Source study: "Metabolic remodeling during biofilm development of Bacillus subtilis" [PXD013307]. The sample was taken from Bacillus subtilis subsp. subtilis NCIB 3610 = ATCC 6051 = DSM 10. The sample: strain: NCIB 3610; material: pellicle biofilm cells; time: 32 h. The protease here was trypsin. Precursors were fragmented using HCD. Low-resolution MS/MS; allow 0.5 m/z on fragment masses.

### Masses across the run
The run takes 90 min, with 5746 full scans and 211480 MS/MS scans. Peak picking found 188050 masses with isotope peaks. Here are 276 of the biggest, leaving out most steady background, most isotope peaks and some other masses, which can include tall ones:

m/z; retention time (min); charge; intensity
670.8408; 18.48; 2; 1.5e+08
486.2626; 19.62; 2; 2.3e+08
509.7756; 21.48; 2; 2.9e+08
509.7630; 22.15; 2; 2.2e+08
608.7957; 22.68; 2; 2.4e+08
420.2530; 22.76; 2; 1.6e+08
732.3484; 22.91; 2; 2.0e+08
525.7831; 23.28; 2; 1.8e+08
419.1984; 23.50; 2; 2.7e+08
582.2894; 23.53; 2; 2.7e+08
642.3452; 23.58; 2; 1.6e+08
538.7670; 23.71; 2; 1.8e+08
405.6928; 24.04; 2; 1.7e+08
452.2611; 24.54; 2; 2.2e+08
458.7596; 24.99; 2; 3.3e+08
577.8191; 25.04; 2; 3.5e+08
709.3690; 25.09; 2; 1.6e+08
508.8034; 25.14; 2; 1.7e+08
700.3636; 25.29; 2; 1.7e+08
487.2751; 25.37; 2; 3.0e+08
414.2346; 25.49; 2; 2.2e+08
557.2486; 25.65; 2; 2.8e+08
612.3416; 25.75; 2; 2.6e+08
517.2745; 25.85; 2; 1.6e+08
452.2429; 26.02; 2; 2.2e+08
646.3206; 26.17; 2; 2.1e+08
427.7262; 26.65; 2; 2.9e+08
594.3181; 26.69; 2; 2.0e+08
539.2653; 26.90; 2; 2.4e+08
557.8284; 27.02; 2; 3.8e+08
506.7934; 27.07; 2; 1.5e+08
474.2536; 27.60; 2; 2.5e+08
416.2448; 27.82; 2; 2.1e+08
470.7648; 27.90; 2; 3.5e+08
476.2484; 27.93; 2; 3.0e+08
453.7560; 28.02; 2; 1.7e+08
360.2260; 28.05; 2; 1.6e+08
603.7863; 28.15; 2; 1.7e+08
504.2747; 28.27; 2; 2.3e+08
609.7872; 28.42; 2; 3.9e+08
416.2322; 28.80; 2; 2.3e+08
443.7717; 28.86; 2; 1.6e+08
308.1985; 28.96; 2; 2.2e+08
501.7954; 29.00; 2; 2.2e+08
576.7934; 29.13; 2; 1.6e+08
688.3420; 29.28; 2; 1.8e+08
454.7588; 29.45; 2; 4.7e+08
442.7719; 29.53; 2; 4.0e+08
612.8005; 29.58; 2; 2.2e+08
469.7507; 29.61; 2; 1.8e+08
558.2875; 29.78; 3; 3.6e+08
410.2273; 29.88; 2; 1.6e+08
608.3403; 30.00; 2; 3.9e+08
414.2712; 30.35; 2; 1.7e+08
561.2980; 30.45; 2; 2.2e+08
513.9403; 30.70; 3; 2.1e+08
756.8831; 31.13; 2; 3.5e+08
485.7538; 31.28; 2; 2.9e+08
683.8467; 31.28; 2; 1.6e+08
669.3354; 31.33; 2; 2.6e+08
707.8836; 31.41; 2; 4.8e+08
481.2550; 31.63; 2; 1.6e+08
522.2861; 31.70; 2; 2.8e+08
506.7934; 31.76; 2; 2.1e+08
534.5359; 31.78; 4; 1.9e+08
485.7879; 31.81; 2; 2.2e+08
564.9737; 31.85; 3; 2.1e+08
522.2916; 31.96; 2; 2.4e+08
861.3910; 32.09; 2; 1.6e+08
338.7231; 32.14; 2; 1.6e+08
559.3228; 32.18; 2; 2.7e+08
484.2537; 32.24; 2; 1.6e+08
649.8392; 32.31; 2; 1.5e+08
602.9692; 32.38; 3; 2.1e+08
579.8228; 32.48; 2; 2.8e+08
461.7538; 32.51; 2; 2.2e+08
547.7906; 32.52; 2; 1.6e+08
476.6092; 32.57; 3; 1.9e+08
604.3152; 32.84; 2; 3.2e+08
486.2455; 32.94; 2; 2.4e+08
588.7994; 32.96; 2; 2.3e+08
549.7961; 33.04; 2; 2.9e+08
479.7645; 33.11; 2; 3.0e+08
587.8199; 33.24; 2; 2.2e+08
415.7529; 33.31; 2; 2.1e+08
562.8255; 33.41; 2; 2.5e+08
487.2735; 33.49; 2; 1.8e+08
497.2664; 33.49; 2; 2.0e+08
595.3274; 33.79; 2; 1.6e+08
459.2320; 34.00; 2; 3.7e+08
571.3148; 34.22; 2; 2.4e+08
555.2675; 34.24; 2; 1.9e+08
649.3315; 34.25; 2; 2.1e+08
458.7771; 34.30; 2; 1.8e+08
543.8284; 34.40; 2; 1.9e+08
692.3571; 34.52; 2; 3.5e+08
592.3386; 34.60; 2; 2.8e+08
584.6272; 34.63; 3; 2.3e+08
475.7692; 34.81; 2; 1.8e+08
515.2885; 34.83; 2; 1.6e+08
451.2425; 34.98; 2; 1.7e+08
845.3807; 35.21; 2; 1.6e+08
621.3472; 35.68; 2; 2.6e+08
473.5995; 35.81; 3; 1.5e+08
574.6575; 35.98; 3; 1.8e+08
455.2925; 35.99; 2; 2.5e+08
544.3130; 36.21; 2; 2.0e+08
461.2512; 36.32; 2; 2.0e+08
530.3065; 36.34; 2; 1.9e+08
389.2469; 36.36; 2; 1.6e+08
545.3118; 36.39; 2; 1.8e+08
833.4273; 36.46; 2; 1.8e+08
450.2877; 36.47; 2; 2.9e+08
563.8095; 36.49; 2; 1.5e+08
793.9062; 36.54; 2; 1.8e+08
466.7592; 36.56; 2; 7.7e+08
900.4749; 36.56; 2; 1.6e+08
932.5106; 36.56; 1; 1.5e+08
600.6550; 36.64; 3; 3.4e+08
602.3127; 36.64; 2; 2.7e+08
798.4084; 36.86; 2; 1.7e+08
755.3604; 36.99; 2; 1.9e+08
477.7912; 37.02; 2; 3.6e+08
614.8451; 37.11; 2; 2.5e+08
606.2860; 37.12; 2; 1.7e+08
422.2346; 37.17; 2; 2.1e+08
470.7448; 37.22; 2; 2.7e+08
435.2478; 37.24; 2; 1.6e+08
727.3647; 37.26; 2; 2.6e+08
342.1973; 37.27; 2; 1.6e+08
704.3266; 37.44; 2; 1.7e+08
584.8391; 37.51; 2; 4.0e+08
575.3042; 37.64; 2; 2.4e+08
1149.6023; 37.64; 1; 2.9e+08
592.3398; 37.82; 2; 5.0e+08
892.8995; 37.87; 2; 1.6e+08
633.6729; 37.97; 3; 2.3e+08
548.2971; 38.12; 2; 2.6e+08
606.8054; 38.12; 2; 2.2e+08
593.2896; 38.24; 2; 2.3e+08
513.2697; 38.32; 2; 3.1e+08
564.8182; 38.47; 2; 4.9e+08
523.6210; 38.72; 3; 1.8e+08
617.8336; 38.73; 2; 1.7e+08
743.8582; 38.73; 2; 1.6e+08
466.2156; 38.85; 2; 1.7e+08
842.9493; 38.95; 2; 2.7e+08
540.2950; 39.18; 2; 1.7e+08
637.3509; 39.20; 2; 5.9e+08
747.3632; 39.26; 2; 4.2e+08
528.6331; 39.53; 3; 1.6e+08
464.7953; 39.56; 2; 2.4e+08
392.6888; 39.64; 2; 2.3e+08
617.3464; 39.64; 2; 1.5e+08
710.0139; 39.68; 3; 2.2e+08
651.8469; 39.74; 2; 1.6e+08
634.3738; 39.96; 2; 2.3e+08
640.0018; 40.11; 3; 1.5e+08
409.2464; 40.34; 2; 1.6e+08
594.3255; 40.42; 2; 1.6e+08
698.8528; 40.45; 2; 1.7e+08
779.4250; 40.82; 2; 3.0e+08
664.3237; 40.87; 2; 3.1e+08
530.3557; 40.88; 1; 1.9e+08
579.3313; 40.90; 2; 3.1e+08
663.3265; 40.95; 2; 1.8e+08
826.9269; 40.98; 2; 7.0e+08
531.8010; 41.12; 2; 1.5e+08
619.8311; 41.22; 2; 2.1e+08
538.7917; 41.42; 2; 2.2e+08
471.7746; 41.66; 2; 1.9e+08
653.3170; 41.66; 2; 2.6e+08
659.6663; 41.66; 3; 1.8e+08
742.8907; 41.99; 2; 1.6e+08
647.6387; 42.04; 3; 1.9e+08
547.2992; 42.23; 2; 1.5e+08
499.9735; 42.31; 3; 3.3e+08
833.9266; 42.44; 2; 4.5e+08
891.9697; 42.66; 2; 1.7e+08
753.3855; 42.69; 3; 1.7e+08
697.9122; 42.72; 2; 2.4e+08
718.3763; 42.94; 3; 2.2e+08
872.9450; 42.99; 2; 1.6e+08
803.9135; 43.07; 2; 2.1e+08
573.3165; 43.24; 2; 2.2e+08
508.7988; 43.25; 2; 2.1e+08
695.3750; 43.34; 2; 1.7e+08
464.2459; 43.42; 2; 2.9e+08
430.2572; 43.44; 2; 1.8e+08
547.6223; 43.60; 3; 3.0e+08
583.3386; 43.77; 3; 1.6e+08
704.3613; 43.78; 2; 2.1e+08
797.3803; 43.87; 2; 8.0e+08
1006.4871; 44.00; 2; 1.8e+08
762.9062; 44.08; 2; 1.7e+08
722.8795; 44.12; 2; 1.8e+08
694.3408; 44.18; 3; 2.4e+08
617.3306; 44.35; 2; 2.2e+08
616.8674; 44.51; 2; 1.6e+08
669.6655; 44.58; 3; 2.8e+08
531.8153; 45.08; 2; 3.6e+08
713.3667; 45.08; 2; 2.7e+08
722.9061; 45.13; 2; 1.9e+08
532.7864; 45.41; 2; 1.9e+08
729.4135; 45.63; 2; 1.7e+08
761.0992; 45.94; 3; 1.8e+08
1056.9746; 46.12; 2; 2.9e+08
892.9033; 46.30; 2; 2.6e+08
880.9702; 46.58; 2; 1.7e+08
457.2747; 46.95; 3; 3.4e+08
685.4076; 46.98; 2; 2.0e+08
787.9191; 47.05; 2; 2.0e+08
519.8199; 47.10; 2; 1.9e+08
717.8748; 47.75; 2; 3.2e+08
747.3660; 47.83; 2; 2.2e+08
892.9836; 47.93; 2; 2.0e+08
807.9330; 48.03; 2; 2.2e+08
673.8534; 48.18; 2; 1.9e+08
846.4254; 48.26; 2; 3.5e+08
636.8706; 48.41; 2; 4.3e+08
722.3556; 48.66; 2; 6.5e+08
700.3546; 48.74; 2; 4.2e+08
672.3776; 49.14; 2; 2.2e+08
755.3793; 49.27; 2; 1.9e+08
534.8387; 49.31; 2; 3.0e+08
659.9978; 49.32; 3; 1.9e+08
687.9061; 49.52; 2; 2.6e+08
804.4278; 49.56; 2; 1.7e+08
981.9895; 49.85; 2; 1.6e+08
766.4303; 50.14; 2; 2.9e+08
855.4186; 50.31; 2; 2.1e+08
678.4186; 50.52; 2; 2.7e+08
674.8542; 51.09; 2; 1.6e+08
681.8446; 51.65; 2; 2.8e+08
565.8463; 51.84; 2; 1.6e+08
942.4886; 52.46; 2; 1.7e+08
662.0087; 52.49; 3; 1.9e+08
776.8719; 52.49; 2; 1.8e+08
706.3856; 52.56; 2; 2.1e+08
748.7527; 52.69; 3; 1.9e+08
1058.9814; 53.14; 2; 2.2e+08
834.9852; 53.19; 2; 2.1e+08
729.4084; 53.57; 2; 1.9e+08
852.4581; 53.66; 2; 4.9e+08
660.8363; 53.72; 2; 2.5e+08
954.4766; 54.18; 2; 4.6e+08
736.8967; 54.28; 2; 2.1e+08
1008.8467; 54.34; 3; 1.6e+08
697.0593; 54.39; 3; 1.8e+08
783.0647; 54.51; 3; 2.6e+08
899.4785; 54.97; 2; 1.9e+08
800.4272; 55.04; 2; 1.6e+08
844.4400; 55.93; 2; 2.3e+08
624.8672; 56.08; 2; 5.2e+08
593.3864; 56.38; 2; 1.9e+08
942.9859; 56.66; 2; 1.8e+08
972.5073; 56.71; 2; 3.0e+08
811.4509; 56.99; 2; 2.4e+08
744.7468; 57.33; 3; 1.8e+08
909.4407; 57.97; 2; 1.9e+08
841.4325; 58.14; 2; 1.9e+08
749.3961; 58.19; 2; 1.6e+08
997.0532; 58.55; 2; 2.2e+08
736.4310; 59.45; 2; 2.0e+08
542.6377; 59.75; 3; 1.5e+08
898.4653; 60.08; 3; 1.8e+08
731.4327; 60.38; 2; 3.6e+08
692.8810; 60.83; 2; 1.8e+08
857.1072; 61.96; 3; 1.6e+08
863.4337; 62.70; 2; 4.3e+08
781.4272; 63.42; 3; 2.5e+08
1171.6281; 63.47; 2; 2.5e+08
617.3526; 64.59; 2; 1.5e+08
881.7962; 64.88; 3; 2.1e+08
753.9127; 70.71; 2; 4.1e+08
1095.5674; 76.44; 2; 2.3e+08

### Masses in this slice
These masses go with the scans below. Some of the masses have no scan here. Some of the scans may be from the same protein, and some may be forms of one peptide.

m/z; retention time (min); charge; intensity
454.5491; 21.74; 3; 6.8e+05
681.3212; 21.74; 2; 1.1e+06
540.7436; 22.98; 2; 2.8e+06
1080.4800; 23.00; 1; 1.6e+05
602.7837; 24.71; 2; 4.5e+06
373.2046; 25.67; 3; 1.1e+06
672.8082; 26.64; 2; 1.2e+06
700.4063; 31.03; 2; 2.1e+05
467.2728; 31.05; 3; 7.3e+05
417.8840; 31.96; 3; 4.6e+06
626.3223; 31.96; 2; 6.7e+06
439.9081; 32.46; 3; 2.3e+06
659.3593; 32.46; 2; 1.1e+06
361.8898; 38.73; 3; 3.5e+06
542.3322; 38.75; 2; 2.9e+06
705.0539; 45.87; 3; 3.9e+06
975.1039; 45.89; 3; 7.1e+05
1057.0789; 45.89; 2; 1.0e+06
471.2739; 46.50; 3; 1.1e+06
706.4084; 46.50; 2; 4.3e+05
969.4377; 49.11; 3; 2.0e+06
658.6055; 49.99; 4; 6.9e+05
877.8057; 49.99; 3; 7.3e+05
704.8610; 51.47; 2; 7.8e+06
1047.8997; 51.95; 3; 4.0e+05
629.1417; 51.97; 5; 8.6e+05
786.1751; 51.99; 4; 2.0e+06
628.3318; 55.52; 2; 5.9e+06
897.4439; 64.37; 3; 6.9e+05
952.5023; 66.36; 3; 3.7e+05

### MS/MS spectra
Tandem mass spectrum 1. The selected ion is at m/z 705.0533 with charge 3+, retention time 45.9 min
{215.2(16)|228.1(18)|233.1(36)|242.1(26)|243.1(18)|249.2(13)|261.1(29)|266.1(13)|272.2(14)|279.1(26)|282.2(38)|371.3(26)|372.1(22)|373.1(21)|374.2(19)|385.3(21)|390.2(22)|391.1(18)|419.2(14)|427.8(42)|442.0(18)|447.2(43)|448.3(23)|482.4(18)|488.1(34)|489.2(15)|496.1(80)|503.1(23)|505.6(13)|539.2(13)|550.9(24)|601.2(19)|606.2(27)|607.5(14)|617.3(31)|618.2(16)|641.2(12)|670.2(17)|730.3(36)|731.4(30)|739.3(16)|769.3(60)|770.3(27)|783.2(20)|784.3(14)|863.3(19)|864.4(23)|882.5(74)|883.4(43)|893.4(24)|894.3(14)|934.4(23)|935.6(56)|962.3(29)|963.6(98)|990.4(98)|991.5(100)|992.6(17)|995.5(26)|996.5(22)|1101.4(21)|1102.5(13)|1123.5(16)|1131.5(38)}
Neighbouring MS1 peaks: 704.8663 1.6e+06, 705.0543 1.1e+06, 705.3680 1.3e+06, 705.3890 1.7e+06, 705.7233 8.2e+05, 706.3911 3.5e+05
Peaks accounted for:
390.2  y3 +QDK
503.1  y4 +I
617.3  y5 +N
730.3  y6 +L
893.4  y7 +Y
447.2  y7++
990.4  y8 +P
496.1  y8++
606.2  b5
769.3  b6 +Y
385.3  b6++
882.5  b7 +L
442.0  b7++
995.5  b8 +L
1123.5  b9 +Q
864.4  b7-H2O
618.2  y5 iso1
770.3  b6 iso1
883.4  b7 iso1
894.3  y7 iso1
Best hit: VLQHQYLLQPYLNIQDK - confident
Source protein: Endospore coat-associated protein YheC (yheC, O07544)

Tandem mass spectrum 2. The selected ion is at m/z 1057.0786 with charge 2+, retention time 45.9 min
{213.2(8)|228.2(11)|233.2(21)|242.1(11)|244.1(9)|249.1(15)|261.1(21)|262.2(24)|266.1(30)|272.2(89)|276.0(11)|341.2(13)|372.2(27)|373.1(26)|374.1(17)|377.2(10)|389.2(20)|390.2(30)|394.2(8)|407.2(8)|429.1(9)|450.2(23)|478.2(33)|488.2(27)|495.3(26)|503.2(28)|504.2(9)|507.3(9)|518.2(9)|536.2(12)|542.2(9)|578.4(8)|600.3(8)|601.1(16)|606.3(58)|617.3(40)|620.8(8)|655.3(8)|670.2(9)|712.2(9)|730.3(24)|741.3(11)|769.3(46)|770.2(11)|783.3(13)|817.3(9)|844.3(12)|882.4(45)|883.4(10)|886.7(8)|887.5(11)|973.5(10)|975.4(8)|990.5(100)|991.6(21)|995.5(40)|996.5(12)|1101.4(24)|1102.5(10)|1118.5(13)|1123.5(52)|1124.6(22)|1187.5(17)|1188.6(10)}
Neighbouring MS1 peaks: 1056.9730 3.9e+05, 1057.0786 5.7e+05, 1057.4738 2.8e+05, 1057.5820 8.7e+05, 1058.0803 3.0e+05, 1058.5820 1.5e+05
The same neutral mass as scan 1, at another charge and at about the same time. Recurring here: that scan's b7, b8, b9, y3, y4, y5, y6 and y8.
Peaks accounted for:
262.2  y2 +DK
390.2  y3 +Q
503.2  y4 +I
617.3  y5 +N
730.3  y6 +L
990.5  y8 +PY
1118.5  y9 +Q
213.2  b2 +VL
341.2  b3 +Q
478.2  b4 +H
606.3  b5 +Q
769.3  b6 +Y
882.4  b7 +L
995.5  b8 +L
1123.5  b9 +Q
244.1  y2-H2O
372.2  y3-H2O
600.3  y5-NH3
973.5  y8-NH3
450.2  a4
578.4  a5
741.3  a6
504.2  y4 iso1
770.2  b6 iso1
883.4  b7 iso1
991.6  y8 iso1
996.5  b8 iso1
1124.6  b9 iso1
Best hit: VLQHQYLLQPYLNIQDK - confident
Source protein: Endospore coat-associated protein YheC (yheC, O07544)

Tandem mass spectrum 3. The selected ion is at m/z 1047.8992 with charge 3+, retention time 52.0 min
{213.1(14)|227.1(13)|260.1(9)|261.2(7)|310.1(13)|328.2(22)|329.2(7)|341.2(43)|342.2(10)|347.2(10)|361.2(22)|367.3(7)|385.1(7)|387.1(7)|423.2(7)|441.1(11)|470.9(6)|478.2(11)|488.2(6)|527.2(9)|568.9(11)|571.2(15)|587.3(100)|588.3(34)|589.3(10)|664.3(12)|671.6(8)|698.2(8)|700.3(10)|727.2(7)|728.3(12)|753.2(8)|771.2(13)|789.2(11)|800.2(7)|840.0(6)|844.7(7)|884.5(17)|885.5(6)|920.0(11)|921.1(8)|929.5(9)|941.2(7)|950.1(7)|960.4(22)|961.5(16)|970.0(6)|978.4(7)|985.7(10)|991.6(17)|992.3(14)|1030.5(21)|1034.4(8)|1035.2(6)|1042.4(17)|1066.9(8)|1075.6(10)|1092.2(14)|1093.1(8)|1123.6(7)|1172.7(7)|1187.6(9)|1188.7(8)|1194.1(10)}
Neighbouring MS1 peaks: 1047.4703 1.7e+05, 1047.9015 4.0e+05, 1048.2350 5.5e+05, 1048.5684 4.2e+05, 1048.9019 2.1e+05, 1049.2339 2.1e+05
Peaks accounted for:
260.1  y2 +IK
361.2  y3 +T
587.3  y5 +PE
700.3  y6 +I
960.4  y8 +PY
1187.6  y10 +IN
1066.9  y18++
1172.7  y20++ +VL
1034.4  b18++
728.3  b19+++ +N
588.3  y5 iso1
961.5  y8 iso1
1188.7  y10 iso1
Best hit: GLPDKWTVLHDLQQHSVINPYIPETIK - fairly confident
Source protein: Endospore coat-associated protein YheC (yheC, O07544)

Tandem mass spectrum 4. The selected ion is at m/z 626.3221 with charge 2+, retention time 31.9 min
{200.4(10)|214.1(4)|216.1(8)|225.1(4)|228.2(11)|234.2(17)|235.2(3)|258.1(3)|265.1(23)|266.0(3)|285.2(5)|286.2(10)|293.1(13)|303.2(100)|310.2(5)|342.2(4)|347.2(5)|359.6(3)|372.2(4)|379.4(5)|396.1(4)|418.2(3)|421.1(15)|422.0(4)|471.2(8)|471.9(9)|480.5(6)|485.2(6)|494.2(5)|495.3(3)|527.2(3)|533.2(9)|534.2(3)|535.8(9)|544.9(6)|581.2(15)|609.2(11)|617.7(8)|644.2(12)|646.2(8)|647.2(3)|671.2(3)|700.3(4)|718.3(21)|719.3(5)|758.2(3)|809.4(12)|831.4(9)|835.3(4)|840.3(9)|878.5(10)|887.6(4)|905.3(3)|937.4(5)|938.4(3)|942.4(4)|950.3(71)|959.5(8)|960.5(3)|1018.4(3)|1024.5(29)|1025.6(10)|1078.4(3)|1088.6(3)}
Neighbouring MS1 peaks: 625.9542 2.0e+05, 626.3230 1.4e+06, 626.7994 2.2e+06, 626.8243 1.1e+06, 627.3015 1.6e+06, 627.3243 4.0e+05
Peaks accounted for:
234.2  y2 +SK
347.2  y3 +L
494.2  y4 +F
581.2  y5 +S
718.3  y6 +H
831.4  y7 +I
959.5  y8 +Q
1088.6  y9 +E
293.1  b2 +YE
421.1  b3 +Q
534.2  b4 +I
671.2  b5 +H
758.2  b6 +S
905.3  b7 +F
1018.4  b8 +L
216.1  y2-H2O
700.3  y6-H2O
942.4  y8-NH3
471.2  y8-H2O++
535.8  y9-H2O++
265.1  a2
422.0  b3 iso1
719.3  y6 iso1
960.5  y8 iso1
Best hit: YEQIHSFLSK - confident
Source protein: Endospore coat-associated protein YheC (yheC, O07544)

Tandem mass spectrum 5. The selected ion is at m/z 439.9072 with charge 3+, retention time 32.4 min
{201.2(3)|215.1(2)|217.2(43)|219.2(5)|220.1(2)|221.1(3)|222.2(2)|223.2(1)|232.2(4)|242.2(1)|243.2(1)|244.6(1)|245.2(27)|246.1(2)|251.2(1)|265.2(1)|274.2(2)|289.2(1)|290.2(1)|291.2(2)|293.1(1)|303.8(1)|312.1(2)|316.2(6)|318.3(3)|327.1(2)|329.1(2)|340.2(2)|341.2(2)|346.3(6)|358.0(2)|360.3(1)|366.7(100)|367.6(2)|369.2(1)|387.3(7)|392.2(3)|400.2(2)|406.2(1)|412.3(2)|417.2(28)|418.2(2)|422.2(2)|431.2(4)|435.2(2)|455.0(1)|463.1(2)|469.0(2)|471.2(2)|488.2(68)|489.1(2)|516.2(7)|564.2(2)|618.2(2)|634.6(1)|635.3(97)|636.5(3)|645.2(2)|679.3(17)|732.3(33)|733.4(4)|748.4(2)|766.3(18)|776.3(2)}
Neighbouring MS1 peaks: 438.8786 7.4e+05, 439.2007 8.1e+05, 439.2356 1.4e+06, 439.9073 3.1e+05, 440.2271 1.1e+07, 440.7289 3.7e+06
Peaks accounted for:
417.2  y5
635.3  y7 +AF
318.3  y7++
732.3  y8 +P
366.7  y8++
327.1  b3-H2O
418.2  y5 iso1
733.4  y8 iso1
Best hit: AC(cam)ILKPAFGAGGR - fairly confident
Source protein: Endospore coat-associated protein YheC (yheC, O07544)

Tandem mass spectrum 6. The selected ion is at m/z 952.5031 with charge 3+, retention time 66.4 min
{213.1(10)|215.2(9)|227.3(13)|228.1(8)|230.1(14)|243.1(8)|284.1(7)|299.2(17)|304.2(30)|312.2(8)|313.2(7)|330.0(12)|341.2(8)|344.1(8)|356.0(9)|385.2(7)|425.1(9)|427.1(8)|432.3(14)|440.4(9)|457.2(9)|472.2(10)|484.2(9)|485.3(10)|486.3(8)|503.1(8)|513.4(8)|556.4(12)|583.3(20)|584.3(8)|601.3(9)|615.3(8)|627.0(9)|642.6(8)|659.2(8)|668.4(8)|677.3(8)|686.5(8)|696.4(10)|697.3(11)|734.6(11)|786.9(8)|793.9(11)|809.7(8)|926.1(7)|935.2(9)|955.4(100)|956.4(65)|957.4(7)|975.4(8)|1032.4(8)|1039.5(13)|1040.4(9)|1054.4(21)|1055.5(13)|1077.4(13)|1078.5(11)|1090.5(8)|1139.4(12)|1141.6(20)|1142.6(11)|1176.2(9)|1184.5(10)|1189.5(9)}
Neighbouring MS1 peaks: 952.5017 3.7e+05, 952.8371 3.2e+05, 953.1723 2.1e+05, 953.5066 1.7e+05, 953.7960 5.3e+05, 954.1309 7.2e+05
Peaks accounted for:
304.2  y2 +ER
955.4  y7
1054.4  y8 +V
1141.6  y9 +S
385.2  b3 +KQQ
484.2  b4 +V
583.3  b5 +V
696.4  b6 +L
809.7  b7 +L
1039.5  b9 +DD
793.9  b14++
677.3  y5-H2O
734.6  b13-H2O++
668.4  a6
584.3  b5 iso1
956.4  y7 iso1
1040.4  b9 iso1
1055.5  y8 iso1
1142.6  y9 iso1
Best hit: KQQVVLLDDVFSITQSVPYYLDER - confident
Source protein: Endospore coat-associated protein YheC (yheC, O07544)

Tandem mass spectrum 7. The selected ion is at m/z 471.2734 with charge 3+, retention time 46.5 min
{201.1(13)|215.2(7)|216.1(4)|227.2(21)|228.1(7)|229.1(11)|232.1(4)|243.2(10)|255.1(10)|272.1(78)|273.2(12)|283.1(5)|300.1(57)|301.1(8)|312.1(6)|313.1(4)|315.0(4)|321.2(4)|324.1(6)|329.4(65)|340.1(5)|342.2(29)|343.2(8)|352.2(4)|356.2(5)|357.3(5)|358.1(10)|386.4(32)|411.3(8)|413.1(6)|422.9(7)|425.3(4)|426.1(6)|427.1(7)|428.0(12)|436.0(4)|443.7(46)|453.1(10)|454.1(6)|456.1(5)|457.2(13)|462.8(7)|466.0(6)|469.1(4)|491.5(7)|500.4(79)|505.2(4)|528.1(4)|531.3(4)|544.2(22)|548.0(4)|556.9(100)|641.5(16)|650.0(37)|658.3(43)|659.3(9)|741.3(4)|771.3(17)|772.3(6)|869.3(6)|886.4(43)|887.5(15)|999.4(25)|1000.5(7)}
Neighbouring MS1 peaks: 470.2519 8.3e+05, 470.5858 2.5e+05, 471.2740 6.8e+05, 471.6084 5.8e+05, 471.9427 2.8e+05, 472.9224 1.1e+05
Peaks accounted for:
232.1  y2 +GR
457.2  y4 +KP
229.1  y4++
544.2  y5 +S
658.3  y6 +N
329.4  y6++
771.3  y7 +I
386.4  y7++
886.4  y8 +D
443.7  y8++
999.4  y9 +L
500.4  y9++
556.9  y10++ +I
650.0  y11++ +W
300.1  b2 +IW
413.1  b3 +I
312.1  y3-NH3
272.1  a2
659.3  y6 iso1
772.3  y7 iso1
887.5  y8 iso1
1000.5  y9 iso1
Best hit: IWILDINSKPGR - confident
Source protein: Endospore coat-associated protein YheC (yheC, O07544)

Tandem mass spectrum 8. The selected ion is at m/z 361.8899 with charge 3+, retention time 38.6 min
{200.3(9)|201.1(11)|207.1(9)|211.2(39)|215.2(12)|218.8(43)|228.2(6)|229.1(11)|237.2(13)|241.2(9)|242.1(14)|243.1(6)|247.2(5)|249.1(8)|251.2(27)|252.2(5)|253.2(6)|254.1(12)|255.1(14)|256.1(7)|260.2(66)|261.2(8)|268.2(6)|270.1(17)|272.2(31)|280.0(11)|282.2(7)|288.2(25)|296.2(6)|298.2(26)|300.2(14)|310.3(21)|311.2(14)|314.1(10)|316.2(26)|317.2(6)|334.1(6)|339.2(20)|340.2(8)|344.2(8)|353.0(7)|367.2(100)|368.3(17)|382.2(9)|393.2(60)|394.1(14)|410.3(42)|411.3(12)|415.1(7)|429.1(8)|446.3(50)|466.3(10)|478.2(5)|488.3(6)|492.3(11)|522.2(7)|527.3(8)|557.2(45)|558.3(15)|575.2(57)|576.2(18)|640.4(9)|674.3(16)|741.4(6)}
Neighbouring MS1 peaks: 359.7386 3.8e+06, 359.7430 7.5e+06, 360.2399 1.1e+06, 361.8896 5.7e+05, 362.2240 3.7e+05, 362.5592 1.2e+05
Peaks accounted for:
260.2  y2 +LK
446.3  y3 +W
575.2  y4 +E
288.2  y4++
674.3  y5 +V
410.3  b4
255.1  b5++ +V
242.1  y2-H2O
411.3  b4 iso1
576.2  y4 iso1
Best hit: AKPIVEWLK - confident
Source protein: Endospore coat-associated protein YheC (yheC, O07544)

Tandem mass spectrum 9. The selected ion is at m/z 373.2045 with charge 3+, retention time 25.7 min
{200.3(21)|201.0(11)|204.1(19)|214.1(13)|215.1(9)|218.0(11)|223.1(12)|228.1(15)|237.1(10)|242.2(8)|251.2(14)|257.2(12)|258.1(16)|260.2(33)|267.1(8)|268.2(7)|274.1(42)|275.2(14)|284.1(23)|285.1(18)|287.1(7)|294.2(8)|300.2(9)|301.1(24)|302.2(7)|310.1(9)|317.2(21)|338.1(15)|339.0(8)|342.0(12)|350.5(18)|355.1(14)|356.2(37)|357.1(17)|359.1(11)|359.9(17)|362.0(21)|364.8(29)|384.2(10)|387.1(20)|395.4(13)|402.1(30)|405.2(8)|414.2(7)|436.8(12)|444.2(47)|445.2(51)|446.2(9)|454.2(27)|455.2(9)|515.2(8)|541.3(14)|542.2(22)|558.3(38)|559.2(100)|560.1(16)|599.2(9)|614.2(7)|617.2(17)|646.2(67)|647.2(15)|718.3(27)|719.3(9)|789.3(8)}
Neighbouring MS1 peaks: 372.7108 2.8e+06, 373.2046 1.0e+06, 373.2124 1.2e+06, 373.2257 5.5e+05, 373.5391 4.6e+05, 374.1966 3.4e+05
Peaks accounted for:
204.1  y2 +GK
317.2  y3 +I
454.2  y4 +H
617.2  y5 +Y
718.3  y6 +T
359.9  y6++
789.3  y7 +A
395.4  y7++
228.1  b2 +NI
251.2  b5++ +TAT
646.2  b6-H2O
301.1  a3
455.2  y4 iso1
647.2  b6-H2O iso1
719.3  y6 iso1
Best hit: NITATYHIGK - confident
Source protein: Endospore coat-associated protein YheC (yheC, O07544)

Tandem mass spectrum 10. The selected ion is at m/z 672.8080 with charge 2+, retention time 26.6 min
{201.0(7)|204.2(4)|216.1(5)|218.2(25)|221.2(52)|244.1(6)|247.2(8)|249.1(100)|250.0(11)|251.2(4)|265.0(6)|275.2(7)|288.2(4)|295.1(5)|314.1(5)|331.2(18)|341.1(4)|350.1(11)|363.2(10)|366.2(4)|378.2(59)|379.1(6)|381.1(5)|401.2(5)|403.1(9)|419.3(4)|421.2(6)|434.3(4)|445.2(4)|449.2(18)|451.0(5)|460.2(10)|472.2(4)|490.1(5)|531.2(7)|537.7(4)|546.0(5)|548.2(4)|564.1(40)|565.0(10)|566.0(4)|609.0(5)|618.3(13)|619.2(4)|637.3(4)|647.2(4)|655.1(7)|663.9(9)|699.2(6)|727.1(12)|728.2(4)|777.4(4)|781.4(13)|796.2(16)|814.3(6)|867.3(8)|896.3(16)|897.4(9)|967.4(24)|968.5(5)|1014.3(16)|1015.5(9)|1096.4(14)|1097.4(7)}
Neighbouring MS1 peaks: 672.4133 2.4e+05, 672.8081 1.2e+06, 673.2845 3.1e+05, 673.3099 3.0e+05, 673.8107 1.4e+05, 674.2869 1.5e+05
Peaks accounted for:
218.2  y2 +AK
331.2  y3 +L
460.2  y4 +E
531.2  y5 +A
618.3  y6 +S
781.4  y7 +Y
896.3  y8 +D
967.4  y9 +A
1096.4  y10 +E
249.1  b2 +(pyro)-QH
378.2  b3 +E
449.2  b4 +A
564.1  b5 +D
727.1  b6 +Y
814.3  b7 +S
1014.3  b9 +AE
314.1  y3-NH3
546.0  b5-H2O
796.2  b7-H2O
867.3  b8-H2O
221.2  a2
350.1  a3
421.2  a4
699.2  a6
663.9  p-H2O++
379.1  b3 iso1
565.0  b5 iso1
619.2  y6 iso1
728.2  b6 iso1
897.4  y8 iso1
968.5  y9 iso1
1015.5  b9 iso1
1097.4  y10 iso1
Best hit: (pyro)-QHEADYSAELAK - confident
Source protein: Endospore coat-associated protein YheC (yheC, O07544)

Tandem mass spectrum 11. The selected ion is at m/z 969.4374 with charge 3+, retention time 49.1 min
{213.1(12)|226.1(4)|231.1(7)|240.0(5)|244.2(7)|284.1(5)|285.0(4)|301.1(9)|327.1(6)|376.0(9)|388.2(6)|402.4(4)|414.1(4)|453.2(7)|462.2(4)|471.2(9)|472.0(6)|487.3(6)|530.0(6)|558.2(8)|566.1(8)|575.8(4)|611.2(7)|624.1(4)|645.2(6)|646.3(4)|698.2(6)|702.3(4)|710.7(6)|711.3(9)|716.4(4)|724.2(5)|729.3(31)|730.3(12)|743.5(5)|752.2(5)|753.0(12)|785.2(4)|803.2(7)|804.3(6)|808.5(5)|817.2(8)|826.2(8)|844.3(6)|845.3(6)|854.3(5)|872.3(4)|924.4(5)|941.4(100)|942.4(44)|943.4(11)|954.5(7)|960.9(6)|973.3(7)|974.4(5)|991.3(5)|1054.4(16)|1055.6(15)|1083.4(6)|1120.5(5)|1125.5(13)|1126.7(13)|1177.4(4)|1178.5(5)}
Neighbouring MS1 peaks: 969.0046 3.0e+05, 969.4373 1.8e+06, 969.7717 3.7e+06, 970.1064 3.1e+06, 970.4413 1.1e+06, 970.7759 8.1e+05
Peaks accounted for:
453.2  y3 +YDR
566.1  y4 +I
729.3  y5 +Y
844.3  y6 +D
941.4  y7 +P
471.2  y7++
1054.4  y8 +I
1125.5  y9 +A
808.5  y13++
558.2  b5
645.2  b6 +S
991.3  b10
1177.4  b11 +W
826.2  b15++
924.4  y7-NH3
872.3  b9-H2O
711.3  y5-H2O or b13++
817.2  b15-H2O++ or b15-NH3++
730.3  y5 iso1
942.4  y7 iso1
Best hit: ASVYHSASSTWNETEMAIPDYIYDR - confident
Source protein: Endospore coat-associated protein YheC (yheC, O07544)

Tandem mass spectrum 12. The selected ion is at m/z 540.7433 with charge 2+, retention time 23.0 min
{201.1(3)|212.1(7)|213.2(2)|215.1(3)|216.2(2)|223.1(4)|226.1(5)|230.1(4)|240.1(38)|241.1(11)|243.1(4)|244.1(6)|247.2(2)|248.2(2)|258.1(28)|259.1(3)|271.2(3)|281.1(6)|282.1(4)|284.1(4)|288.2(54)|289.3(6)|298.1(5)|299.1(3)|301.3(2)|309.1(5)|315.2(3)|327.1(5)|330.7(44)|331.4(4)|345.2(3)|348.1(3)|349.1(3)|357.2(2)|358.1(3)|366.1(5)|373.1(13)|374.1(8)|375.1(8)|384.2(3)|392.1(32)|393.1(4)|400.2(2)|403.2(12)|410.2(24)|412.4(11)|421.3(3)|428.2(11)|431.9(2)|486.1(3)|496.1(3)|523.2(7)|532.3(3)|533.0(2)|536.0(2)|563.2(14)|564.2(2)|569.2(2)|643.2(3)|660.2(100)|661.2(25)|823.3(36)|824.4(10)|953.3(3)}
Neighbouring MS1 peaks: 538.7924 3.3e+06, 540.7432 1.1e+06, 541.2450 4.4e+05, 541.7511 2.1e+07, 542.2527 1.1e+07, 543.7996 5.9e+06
Peaks accounted for:
288.2  y2 +IR
403.2  y3 +D
563.2  y4 +C(cam)
660.2  y5 +P
330.7  y5++
823.3  y6 +Y
412.4  y6++
258.1  b2 +EQ
421.3  b3 +Y
271.2  y2-NH3
240.1  b2-H2O
230.1  a2
564.2  y4 iso1
824.4  y6 iso1
Best hit: EQYPC(cam)DIR - confident
Source protein: Endospore coat-associated protein YheC (yheC, O07544)

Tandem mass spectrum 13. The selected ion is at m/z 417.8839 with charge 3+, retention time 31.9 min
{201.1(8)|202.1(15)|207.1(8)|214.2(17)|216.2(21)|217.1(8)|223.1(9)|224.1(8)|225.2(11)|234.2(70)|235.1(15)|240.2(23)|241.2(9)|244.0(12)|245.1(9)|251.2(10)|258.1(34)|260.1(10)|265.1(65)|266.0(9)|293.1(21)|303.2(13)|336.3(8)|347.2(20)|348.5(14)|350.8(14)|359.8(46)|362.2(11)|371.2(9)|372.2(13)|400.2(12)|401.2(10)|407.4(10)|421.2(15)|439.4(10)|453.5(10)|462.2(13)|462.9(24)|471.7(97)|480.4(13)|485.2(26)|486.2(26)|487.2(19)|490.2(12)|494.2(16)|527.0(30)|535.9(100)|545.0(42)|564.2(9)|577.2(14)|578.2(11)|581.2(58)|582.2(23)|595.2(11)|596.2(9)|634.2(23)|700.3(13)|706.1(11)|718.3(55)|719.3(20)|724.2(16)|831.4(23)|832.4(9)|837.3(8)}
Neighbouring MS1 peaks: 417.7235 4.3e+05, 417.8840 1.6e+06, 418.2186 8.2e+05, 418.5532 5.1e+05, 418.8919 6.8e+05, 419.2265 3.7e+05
Same neutral mass as scan 4, at another charge and at about the same time. The peaks in common include scan 4's b2, y2, y3, y4, y5, y6 and y7.
Peaks accounted for:
234.2  y2 +SK
347.2  y3 +L
494.2  y4 +F
581.2  y5 +S
718.3  y6 +H
359.8  y6++
831.4  y7 +I
480.4  y8++ +Q
545.0  y9++ +E
293.1  b2 +YE
336.3  b5++ +QIH
265.1  a2
582.2  y5 iso1
719.3  y6 iso1
832.4  y7 iso1
Best hit: YEQIHSFLSK - confident
Source protein: Endospore coat-associated protein YheC (yheC, O07544)

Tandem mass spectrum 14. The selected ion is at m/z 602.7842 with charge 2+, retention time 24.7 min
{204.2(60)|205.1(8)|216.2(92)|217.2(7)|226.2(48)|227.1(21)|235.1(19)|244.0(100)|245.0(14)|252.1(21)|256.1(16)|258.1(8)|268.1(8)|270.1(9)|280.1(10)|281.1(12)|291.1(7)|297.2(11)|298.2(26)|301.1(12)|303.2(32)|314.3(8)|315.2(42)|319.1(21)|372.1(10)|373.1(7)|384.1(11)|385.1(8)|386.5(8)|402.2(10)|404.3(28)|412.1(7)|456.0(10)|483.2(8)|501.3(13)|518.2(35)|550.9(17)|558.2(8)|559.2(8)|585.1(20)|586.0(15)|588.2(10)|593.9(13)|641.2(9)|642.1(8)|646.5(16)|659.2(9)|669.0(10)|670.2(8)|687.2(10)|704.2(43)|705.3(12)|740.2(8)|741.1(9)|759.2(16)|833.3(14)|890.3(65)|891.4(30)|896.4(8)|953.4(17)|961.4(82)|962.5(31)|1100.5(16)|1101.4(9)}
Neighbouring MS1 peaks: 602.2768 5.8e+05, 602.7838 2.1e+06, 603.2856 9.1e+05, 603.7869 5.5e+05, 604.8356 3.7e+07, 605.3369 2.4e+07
Peaks accounted for:
204.2  y2 +GK
303.2  y3 +V
404.3  y4 +T
518.2  y5 +N
704.2  y6 +W
833.3  y7 +E
890.3  y8 +G
961.4  y9 +A
244.0  b2 +NE
315.2  b3 +A
372.1  b4 +G
687.2  b6 +EW
297.2  b3-H2O
298.2  b3-NH3
483.2  b5-H2O
216.2  a2
501.3  b5 or y5-NH3
593.9  p-H2O++
705.3  y6 iso1
891.4  y8 iso1
962.5  y9 iso1
Best hit: NEAGEWNTVGK - confident
Source protein: Endospore coat-associated protein YheC (yheC, O07544)

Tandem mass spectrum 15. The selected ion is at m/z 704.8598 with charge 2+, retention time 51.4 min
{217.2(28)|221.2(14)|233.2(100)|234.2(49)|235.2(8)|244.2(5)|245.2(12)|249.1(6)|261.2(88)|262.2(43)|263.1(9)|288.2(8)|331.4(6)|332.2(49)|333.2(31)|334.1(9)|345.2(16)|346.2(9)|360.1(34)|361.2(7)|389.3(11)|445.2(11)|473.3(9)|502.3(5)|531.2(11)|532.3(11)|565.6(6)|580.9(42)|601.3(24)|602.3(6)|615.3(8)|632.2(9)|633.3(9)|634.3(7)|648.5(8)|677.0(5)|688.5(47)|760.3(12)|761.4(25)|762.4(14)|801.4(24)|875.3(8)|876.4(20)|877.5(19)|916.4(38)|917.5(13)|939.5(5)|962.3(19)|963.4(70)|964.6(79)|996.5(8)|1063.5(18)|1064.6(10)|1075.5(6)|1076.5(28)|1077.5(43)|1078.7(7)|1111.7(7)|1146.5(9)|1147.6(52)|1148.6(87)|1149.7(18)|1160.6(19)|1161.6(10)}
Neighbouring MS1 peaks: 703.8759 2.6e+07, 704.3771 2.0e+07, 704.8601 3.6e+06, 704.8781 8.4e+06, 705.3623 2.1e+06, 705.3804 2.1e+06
Peaks accounted for:
288.2  y2 +LR
389.3  y3 +T
601.3  y5 +PD
801.4  y7 +IS
916.4  y8 +D
1063.5  y9 +F
532.3  y9++
1160.6  y10 +P
580.9  y10++
249.1  b2 +FT
221.2  a2
602.3  y5 iso1
917.5  y8 iso1
1064.6  y9 iso1
1161.6  y10 iso1
Best hit: FTPFDISPDTLR - fairly confident
Source protein: Endospore coat-associated protein YheC (yheC, O07544)

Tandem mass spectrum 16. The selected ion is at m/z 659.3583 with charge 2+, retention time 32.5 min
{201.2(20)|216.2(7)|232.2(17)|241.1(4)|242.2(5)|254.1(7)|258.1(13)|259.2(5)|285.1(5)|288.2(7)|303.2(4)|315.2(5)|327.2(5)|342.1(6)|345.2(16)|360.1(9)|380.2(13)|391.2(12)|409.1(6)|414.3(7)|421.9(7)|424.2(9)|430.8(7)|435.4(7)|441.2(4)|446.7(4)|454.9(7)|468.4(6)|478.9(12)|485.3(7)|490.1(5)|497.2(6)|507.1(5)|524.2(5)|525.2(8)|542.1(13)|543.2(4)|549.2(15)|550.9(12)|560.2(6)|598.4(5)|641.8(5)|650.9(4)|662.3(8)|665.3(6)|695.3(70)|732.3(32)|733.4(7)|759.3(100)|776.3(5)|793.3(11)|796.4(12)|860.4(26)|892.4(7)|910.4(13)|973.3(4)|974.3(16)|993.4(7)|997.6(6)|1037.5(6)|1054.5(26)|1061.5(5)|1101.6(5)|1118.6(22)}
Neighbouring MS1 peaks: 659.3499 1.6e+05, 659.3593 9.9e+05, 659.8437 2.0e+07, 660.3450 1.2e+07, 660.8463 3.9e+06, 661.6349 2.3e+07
Peaks accounted for:
360.1  y4
732.3  y8
860.4  y9 +K
430.8  y9++
345.2  b3 +AC(cam)I
327.2  b3-H2O
665.3  b6-H2O
232.2  y2 or b2
733.4  y8 iso1
Best hit: AC(cam)ILKPAFGAGGR - confident
Source protein: Endospore coat-associated protein YheC (yheC, O07544)

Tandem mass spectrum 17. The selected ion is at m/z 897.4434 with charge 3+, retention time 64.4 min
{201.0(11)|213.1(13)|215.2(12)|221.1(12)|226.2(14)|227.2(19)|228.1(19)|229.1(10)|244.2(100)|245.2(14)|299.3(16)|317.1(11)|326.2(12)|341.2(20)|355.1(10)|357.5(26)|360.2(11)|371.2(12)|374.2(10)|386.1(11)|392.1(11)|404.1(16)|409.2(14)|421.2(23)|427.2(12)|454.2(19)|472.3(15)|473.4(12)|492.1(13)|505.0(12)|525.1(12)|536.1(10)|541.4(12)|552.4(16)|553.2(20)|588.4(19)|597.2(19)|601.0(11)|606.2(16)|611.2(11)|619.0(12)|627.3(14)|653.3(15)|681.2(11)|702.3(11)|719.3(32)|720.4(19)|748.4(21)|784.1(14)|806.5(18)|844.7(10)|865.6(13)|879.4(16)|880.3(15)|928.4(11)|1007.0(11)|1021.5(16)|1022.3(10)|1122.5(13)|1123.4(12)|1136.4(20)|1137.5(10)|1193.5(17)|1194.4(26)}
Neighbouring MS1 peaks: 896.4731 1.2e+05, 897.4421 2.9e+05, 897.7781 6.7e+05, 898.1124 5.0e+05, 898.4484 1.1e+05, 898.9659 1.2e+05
Peaks accounted for:
244.2  y2 +PK
472.3  y4 +DI
748.4  y6 +FE
1021.5  y8 +SW
1136.4  y9 +D
421.2  b4
606.2  b6 +AN
719.3  b7 +L
360.2  b7++
806.5  b8 +S
1122.5  b12
1193.5  b13 +A
597.2  b13++
879.4  b18++
454.2  y4-H2O
702.3  b7-NH3
588.4  b13-H2O++ or b6-H2O
720.4  b7 iso1
1022.3  y8 iso1
1123.4  b12 iso1
1137.5  y9 iso1
Best hit: HGLLANLSGGSDALTFDSWFEDIPK - confident
Source protein: Endospore coat-associated protein YheC (yheC, O07544)

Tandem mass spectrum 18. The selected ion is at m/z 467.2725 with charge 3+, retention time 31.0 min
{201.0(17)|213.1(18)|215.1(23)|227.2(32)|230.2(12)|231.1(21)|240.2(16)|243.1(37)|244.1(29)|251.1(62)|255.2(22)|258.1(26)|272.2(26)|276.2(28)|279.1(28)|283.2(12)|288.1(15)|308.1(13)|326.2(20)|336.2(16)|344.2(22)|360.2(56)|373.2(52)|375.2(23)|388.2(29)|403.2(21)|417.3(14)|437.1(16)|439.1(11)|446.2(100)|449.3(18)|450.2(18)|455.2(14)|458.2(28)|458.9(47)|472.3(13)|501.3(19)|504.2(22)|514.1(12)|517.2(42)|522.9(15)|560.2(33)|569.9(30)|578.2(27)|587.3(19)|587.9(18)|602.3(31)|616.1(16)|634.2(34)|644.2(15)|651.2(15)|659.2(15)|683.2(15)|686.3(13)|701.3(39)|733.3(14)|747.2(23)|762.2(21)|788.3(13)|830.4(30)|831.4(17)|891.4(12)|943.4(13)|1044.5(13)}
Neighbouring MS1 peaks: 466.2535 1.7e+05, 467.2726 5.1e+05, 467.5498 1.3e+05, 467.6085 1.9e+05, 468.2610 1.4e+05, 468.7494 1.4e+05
Peaks accounted for:
276.2  y2 +EK
373.2  y3 +P
501.3  y4 +K
251.1  y4++
602.3  y5 +T
701.3  y6 +V
830.4  y7 +E
943.4  y8 +L
472.3  y8++
1044.5  y9 +T
522.9  y9++
587.3  y10++ +E
227.2  b2 +II
258.1  y2-H2O
831.4  y7 iso1
Best hit: IIETLEVTKPEK - confident
Source protein: Uncharacterized protein YkzE (ykzE, O31659)

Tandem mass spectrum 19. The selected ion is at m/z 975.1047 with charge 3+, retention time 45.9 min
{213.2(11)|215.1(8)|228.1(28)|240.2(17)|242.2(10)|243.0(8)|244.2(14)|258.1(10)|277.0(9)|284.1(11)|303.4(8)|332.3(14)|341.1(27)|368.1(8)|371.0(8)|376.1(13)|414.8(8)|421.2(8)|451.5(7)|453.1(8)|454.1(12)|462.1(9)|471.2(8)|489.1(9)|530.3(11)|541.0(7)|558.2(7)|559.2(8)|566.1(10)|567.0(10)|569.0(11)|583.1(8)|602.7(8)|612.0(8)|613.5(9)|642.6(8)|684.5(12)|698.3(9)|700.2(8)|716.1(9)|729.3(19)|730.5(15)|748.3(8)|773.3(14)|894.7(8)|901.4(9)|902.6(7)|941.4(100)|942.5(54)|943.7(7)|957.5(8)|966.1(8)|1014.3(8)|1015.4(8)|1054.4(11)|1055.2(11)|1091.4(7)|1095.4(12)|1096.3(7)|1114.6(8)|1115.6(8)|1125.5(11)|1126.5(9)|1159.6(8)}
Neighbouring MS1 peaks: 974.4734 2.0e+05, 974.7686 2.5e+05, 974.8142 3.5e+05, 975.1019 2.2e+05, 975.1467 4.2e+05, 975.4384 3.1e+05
Peaks accounted for:
453.1  y3 +YDR
566.1  y4 +I
729.3  y5 +Y
941.4  y7 +PD
471.2  y7++
1054.4  y8 +I
1125.5  y9 +A
258.1  b3 +ASV
421.2  b4 +Y
558.2  b5 +H
716.1  b7 +SA
698.3  b7-H2O
1159.6  b11-H2O
942.5  y7 iso1
1126.5  y9 iso1
Best hit: ASVYHSASSTWNETEM(ox)AIPDYIYDR via the M+1 peak - fairly confident
Source protein: Endospore coat-associated protein YheC (yheC, O07544)

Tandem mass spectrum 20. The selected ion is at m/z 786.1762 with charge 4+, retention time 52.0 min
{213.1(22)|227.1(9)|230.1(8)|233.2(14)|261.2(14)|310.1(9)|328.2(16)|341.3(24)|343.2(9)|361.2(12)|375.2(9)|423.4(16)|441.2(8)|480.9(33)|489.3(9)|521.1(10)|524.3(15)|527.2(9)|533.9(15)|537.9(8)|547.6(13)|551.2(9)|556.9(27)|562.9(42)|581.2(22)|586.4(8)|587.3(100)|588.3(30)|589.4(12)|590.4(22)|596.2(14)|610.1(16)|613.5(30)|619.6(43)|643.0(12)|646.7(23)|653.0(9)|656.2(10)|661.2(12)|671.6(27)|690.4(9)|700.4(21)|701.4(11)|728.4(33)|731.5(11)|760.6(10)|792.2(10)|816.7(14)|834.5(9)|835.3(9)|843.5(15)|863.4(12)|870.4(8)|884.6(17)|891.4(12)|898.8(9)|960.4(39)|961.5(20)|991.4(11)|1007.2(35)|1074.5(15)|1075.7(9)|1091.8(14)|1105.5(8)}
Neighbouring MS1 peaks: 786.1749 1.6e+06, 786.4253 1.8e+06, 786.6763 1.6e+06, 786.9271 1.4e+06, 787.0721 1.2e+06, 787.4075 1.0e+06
Same neutral mass as scan 3, at another charge and at about the same time. Recurring here: scan 3's b19+++, y3, y5, y6 and y8.
Peaks accounted for:
361.2  y3 +TIK
587.3  y5 +PE
700.4  y6 +I
863.4  y7 +Y
960.4  y8 +P
480.9  y8++
1074.5  y9 +N
537.9  y9++
991.4  y25+++
816.7  b14++
619.6  b16+++ +HS
1091.8  b19++ +VIN
728.4  b19+++
343.2  y3-H2O
588.3  y5 iso1
701.4  y6 iso1
961.5  y8 iso1
1075.7  y9 iso1
Best hit: GLPDKWTVLHDLQQHSVINPYIPETIK - fairly confident
Source protein: Endospore coat-associated protein YheC (yheC, O07544)

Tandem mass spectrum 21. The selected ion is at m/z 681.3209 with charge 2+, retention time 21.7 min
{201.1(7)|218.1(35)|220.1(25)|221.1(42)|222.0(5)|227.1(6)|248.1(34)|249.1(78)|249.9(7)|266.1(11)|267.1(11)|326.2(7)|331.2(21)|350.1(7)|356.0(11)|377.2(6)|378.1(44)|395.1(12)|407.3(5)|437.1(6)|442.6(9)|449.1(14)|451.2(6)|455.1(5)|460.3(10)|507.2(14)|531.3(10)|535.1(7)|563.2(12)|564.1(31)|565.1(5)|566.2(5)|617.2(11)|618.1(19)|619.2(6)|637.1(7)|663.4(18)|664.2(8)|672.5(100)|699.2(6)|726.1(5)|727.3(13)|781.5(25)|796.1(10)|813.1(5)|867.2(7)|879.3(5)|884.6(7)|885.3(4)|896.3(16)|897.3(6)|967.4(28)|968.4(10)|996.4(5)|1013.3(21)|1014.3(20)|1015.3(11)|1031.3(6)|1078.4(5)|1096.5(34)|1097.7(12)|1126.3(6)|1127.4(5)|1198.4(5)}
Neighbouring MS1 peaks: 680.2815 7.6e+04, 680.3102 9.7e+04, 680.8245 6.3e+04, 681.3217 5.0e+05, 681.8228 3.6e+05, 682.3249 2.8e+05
Compared with scan 10, the neutral mass is about 17.03 Da heavier. Shared peaks include scan 10's y2, y3, y4, y5, y7, y8, y9 and y10. Moved by the same mass: that scan's b2 to 266.1, b3 to 395.1, b9 to 1031.3.
Peaks accounted for:
218.1  y2 +AK
331.2  y3 +L
460.3  y4 +E
531.3  y5 +A
781.5  y7 +YS
896.3  y8 +D
967.4  y9 +A
1096.5  y10 +E
617.2  y11++ +H
266.1  b2 +QH
395.1  b3 +E
1031.3  b9
201.1  y2-NH3
879.3  y8-NH3
248.1  b2-H2O
249.1  b2-NH3
377.2  b3-H2O
378.1  b3-NH3
449.1  b4-NH3
563.2  b5-H2O
564.1  b5-NH3
727.3  b6-NH3
1013.3  b9-H2O
1198.4  b11-NH3
672.5  p-H2O++
565.1  b5-NH3 iso1
897.3  y8 iso1
968.4  y9 iso1
Best hit: QHEADYSAELAK - confident
Source protein: Endospore coat-associated protein YheC (yheC, O07544)

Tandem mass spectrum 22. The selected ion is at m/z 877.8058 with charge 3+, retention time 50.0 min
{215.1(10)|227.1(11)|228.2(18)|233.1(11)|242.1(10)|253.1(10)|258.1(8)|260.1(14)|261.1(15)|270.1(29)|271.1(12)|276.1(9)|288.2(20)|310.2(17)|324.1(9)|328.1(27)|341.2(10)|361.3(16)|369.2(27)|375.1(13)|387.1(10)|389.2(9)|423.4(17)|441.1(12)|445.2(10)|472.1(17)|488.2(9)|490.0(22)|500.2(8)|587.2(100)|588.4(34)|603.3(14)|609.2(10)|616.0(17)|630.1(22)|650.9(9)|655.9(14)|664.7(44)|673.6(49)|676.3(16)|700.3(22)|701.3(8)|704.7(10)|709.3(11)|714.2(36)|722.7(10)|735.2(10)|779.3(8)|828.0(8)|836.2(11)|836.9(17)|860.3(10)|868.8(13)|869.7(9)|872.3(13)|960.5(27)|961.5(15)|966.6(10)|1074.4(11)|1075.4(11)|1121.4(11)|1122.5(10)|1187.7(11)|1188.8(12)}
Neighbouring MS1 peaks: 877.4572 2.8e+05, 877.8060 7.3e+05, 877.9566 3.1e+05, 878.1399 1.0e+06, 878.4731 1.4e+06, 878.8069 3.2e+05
Compared with scan 20, the neutral mass is about 510.28 Da lighter. Shared peaks include that scan's y3, y5, y6, y8 and y9. Shifted by that mass, divided by the ion's charge: scan 20's b19++ to 836.2 (b14++ here).
Peaks accounted for:
260.1  y2 +IK
361.3  y3 +T
587.2  y5 +PE
700.3  y6 +I
960.5  y8 +PY
1074.4  y9 +N
1187.7  y10 +I
288.2  b2 +WT
387.1  b3 +V
500.2  b4 +L
1121.4  b9
673.6  b11++ +HS
722.7  b12++ +V
779.3  b13++ +I
836.2  b14++ +N
966.6  b16++ +PY
242.1  y2-H2O
270.1  b2-H2O
369.2  b3-H2O
664.7  b11-H2O++ or b11-NH3++
714.2  b12-H2O++ or b12-NH3++
588.4  y5 iso1
701.3  y6 iso1
961.5  y8 iso1
Best hit: WTVLHDLQQHSVINPYIPETIK - confident
Source protein: Endospore coat-associated protein YheC (yheC, O07544)

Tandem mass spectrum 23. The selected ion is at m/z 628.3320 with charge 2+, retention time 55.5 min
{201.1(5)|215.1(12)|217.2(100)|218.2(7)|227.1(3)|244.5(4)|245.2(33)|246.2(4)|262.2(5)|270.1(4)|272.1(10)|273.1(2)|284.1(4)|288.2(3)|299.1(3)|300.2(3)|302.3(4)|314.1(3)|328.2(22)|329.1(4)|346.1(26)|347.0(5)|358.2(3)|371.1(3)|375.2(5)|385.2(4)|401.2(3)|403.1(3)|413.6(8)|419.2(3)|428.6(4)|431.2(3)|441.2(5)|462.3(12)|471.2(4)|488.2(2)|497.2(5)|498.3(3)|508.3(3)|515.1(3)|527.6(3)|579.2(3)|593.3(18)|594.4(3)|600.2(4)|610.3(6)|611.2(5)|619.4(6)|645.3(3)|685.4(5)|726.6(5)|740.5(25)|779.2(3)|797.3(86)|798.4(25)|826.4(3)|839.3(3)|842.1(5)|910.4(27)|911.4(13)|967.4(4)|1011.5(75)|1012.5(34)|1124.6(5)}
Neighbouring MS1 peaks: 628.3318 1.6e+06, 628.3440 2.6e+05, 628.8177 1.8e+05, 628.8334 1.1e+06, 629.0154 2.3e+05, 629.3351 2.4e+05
Peaks accounted for:
262.2  y2 +SR
375.2  y3 +L
462.3  y4 +S
593.3  y5 +M
740.5  y6 +F
797.3  y7 +G
910.4  y8 +L
1011.5  y9 +T
1124.6  y10 +I
245.2  b2 +MI
346.1  b3 +T
358.2  y3-NH3
227.1  b2-H2O
328.2  b3-H2O
441.2  b4-H2O
645.3  b6-H2O
217.2  a2
431.2  a4
619.4  p-H2O++
594.4  y5 iso1
798.4  y7 iso1
911.4  y8 iso1
1012.5  y9 iso1
Best hit: MITLGFMSLSR - confident
Source protein: Endospore coat-associated protein YheC (yheC, O07544)

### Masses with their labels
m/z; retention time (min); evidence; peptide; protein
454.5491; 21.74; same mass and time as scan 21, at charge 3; QHEADYSAELAK; yheC
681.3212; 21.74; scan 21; QHEADYSAELAK; yheC
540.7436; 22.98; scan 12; EQYPC(cam)DIR; yheC
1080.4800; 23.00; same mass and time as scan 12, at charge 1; EQYPC(cam)DIR; yheC
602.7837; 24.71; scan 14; NEAGEWNTVGK; yheC
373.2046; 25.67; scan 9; NITATYHIGK; yheC
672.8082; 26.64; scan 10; (pyro)-QHEADYSAELAK; yheC
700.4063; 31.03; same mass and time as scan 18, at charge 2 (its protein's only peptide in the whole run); IIETLEVTKPEK; ykzE (rests on one peptide)
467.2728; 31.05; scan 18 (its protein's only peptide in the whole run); IIETLEVTKPEK; ykzE (rests on one peptide)
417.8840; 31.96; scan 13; YEQIHSFLSK; yheC
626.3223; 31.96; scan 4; YEQIHSFLSK; yheC
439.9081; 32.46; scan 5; AC(cam)ILKPAFGAGGR; yheC
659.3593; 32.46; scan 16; AC(cam)ILKPAFGAGGR; yheC
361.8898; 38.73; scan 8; AKPIVEWLK; yheC
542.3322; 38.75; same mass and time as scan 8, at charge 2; AKPIVEWLK; yheC
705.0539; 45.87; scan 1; VLQHQYLLQPYLNIQDK; yheC
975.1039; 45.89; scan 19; ASVYHSASSTWNETEM(ox)AIPDYIYDR via the M+1 peak; yheC
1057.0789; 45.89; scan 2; VLQHQYLLQPYLNIQDK; yheC
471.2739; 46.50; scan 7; IWILDINSKPGR; yheC
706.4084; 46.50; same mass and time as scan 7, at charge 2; IWILDINSKPGR; yheC
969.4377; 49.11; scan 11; ASVYHSASSTWNETEMAIPDYIYDR; yheC
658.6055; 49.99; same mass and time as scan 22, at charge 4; WTVLHDLQQHSVINPYIPETIK; yheC
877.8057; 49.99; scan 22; WTVLHDLQQHSVINPYIPETIK; yheC
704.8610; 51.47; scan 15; FTPFDISPDTLR; yheC
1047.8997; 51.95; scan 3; GLPDKWTVLHDLQQHSVINPYIPETIK; yheC
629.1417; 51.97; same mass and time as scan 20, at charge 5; GLPDKWTVLHDLQQHSVINPYIPETIK; yheC
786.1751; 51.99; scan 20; GLPDKWTVLHDLQQHSVINPYIPETIK; yheC
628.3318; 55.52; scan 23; MITLGFMSLSR; yheC
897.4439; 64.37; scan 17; HGLLANLSGGSDALTFDSWFEDIPK; yheC
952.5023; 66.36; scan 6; KQQVVLLDDVFSITQSVPYYLDER; yheC

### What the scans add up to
- Scans 1, 2, 3, 4, 5, 6, 7, 8, 9, 10, 11, 12, 13, 14, 15, 16, 17, 19, 20, 21, 22 and 23: 16 peptides of Endospore coat-associated protein YheC (yheC, O07544). These scans cover residues 1-23, 35-46, 49-73, 85-93, 104-130, 134-143, 146-158, 169-178, 198-222, 228-238, 246-294 and 313-324 of its 363 residues.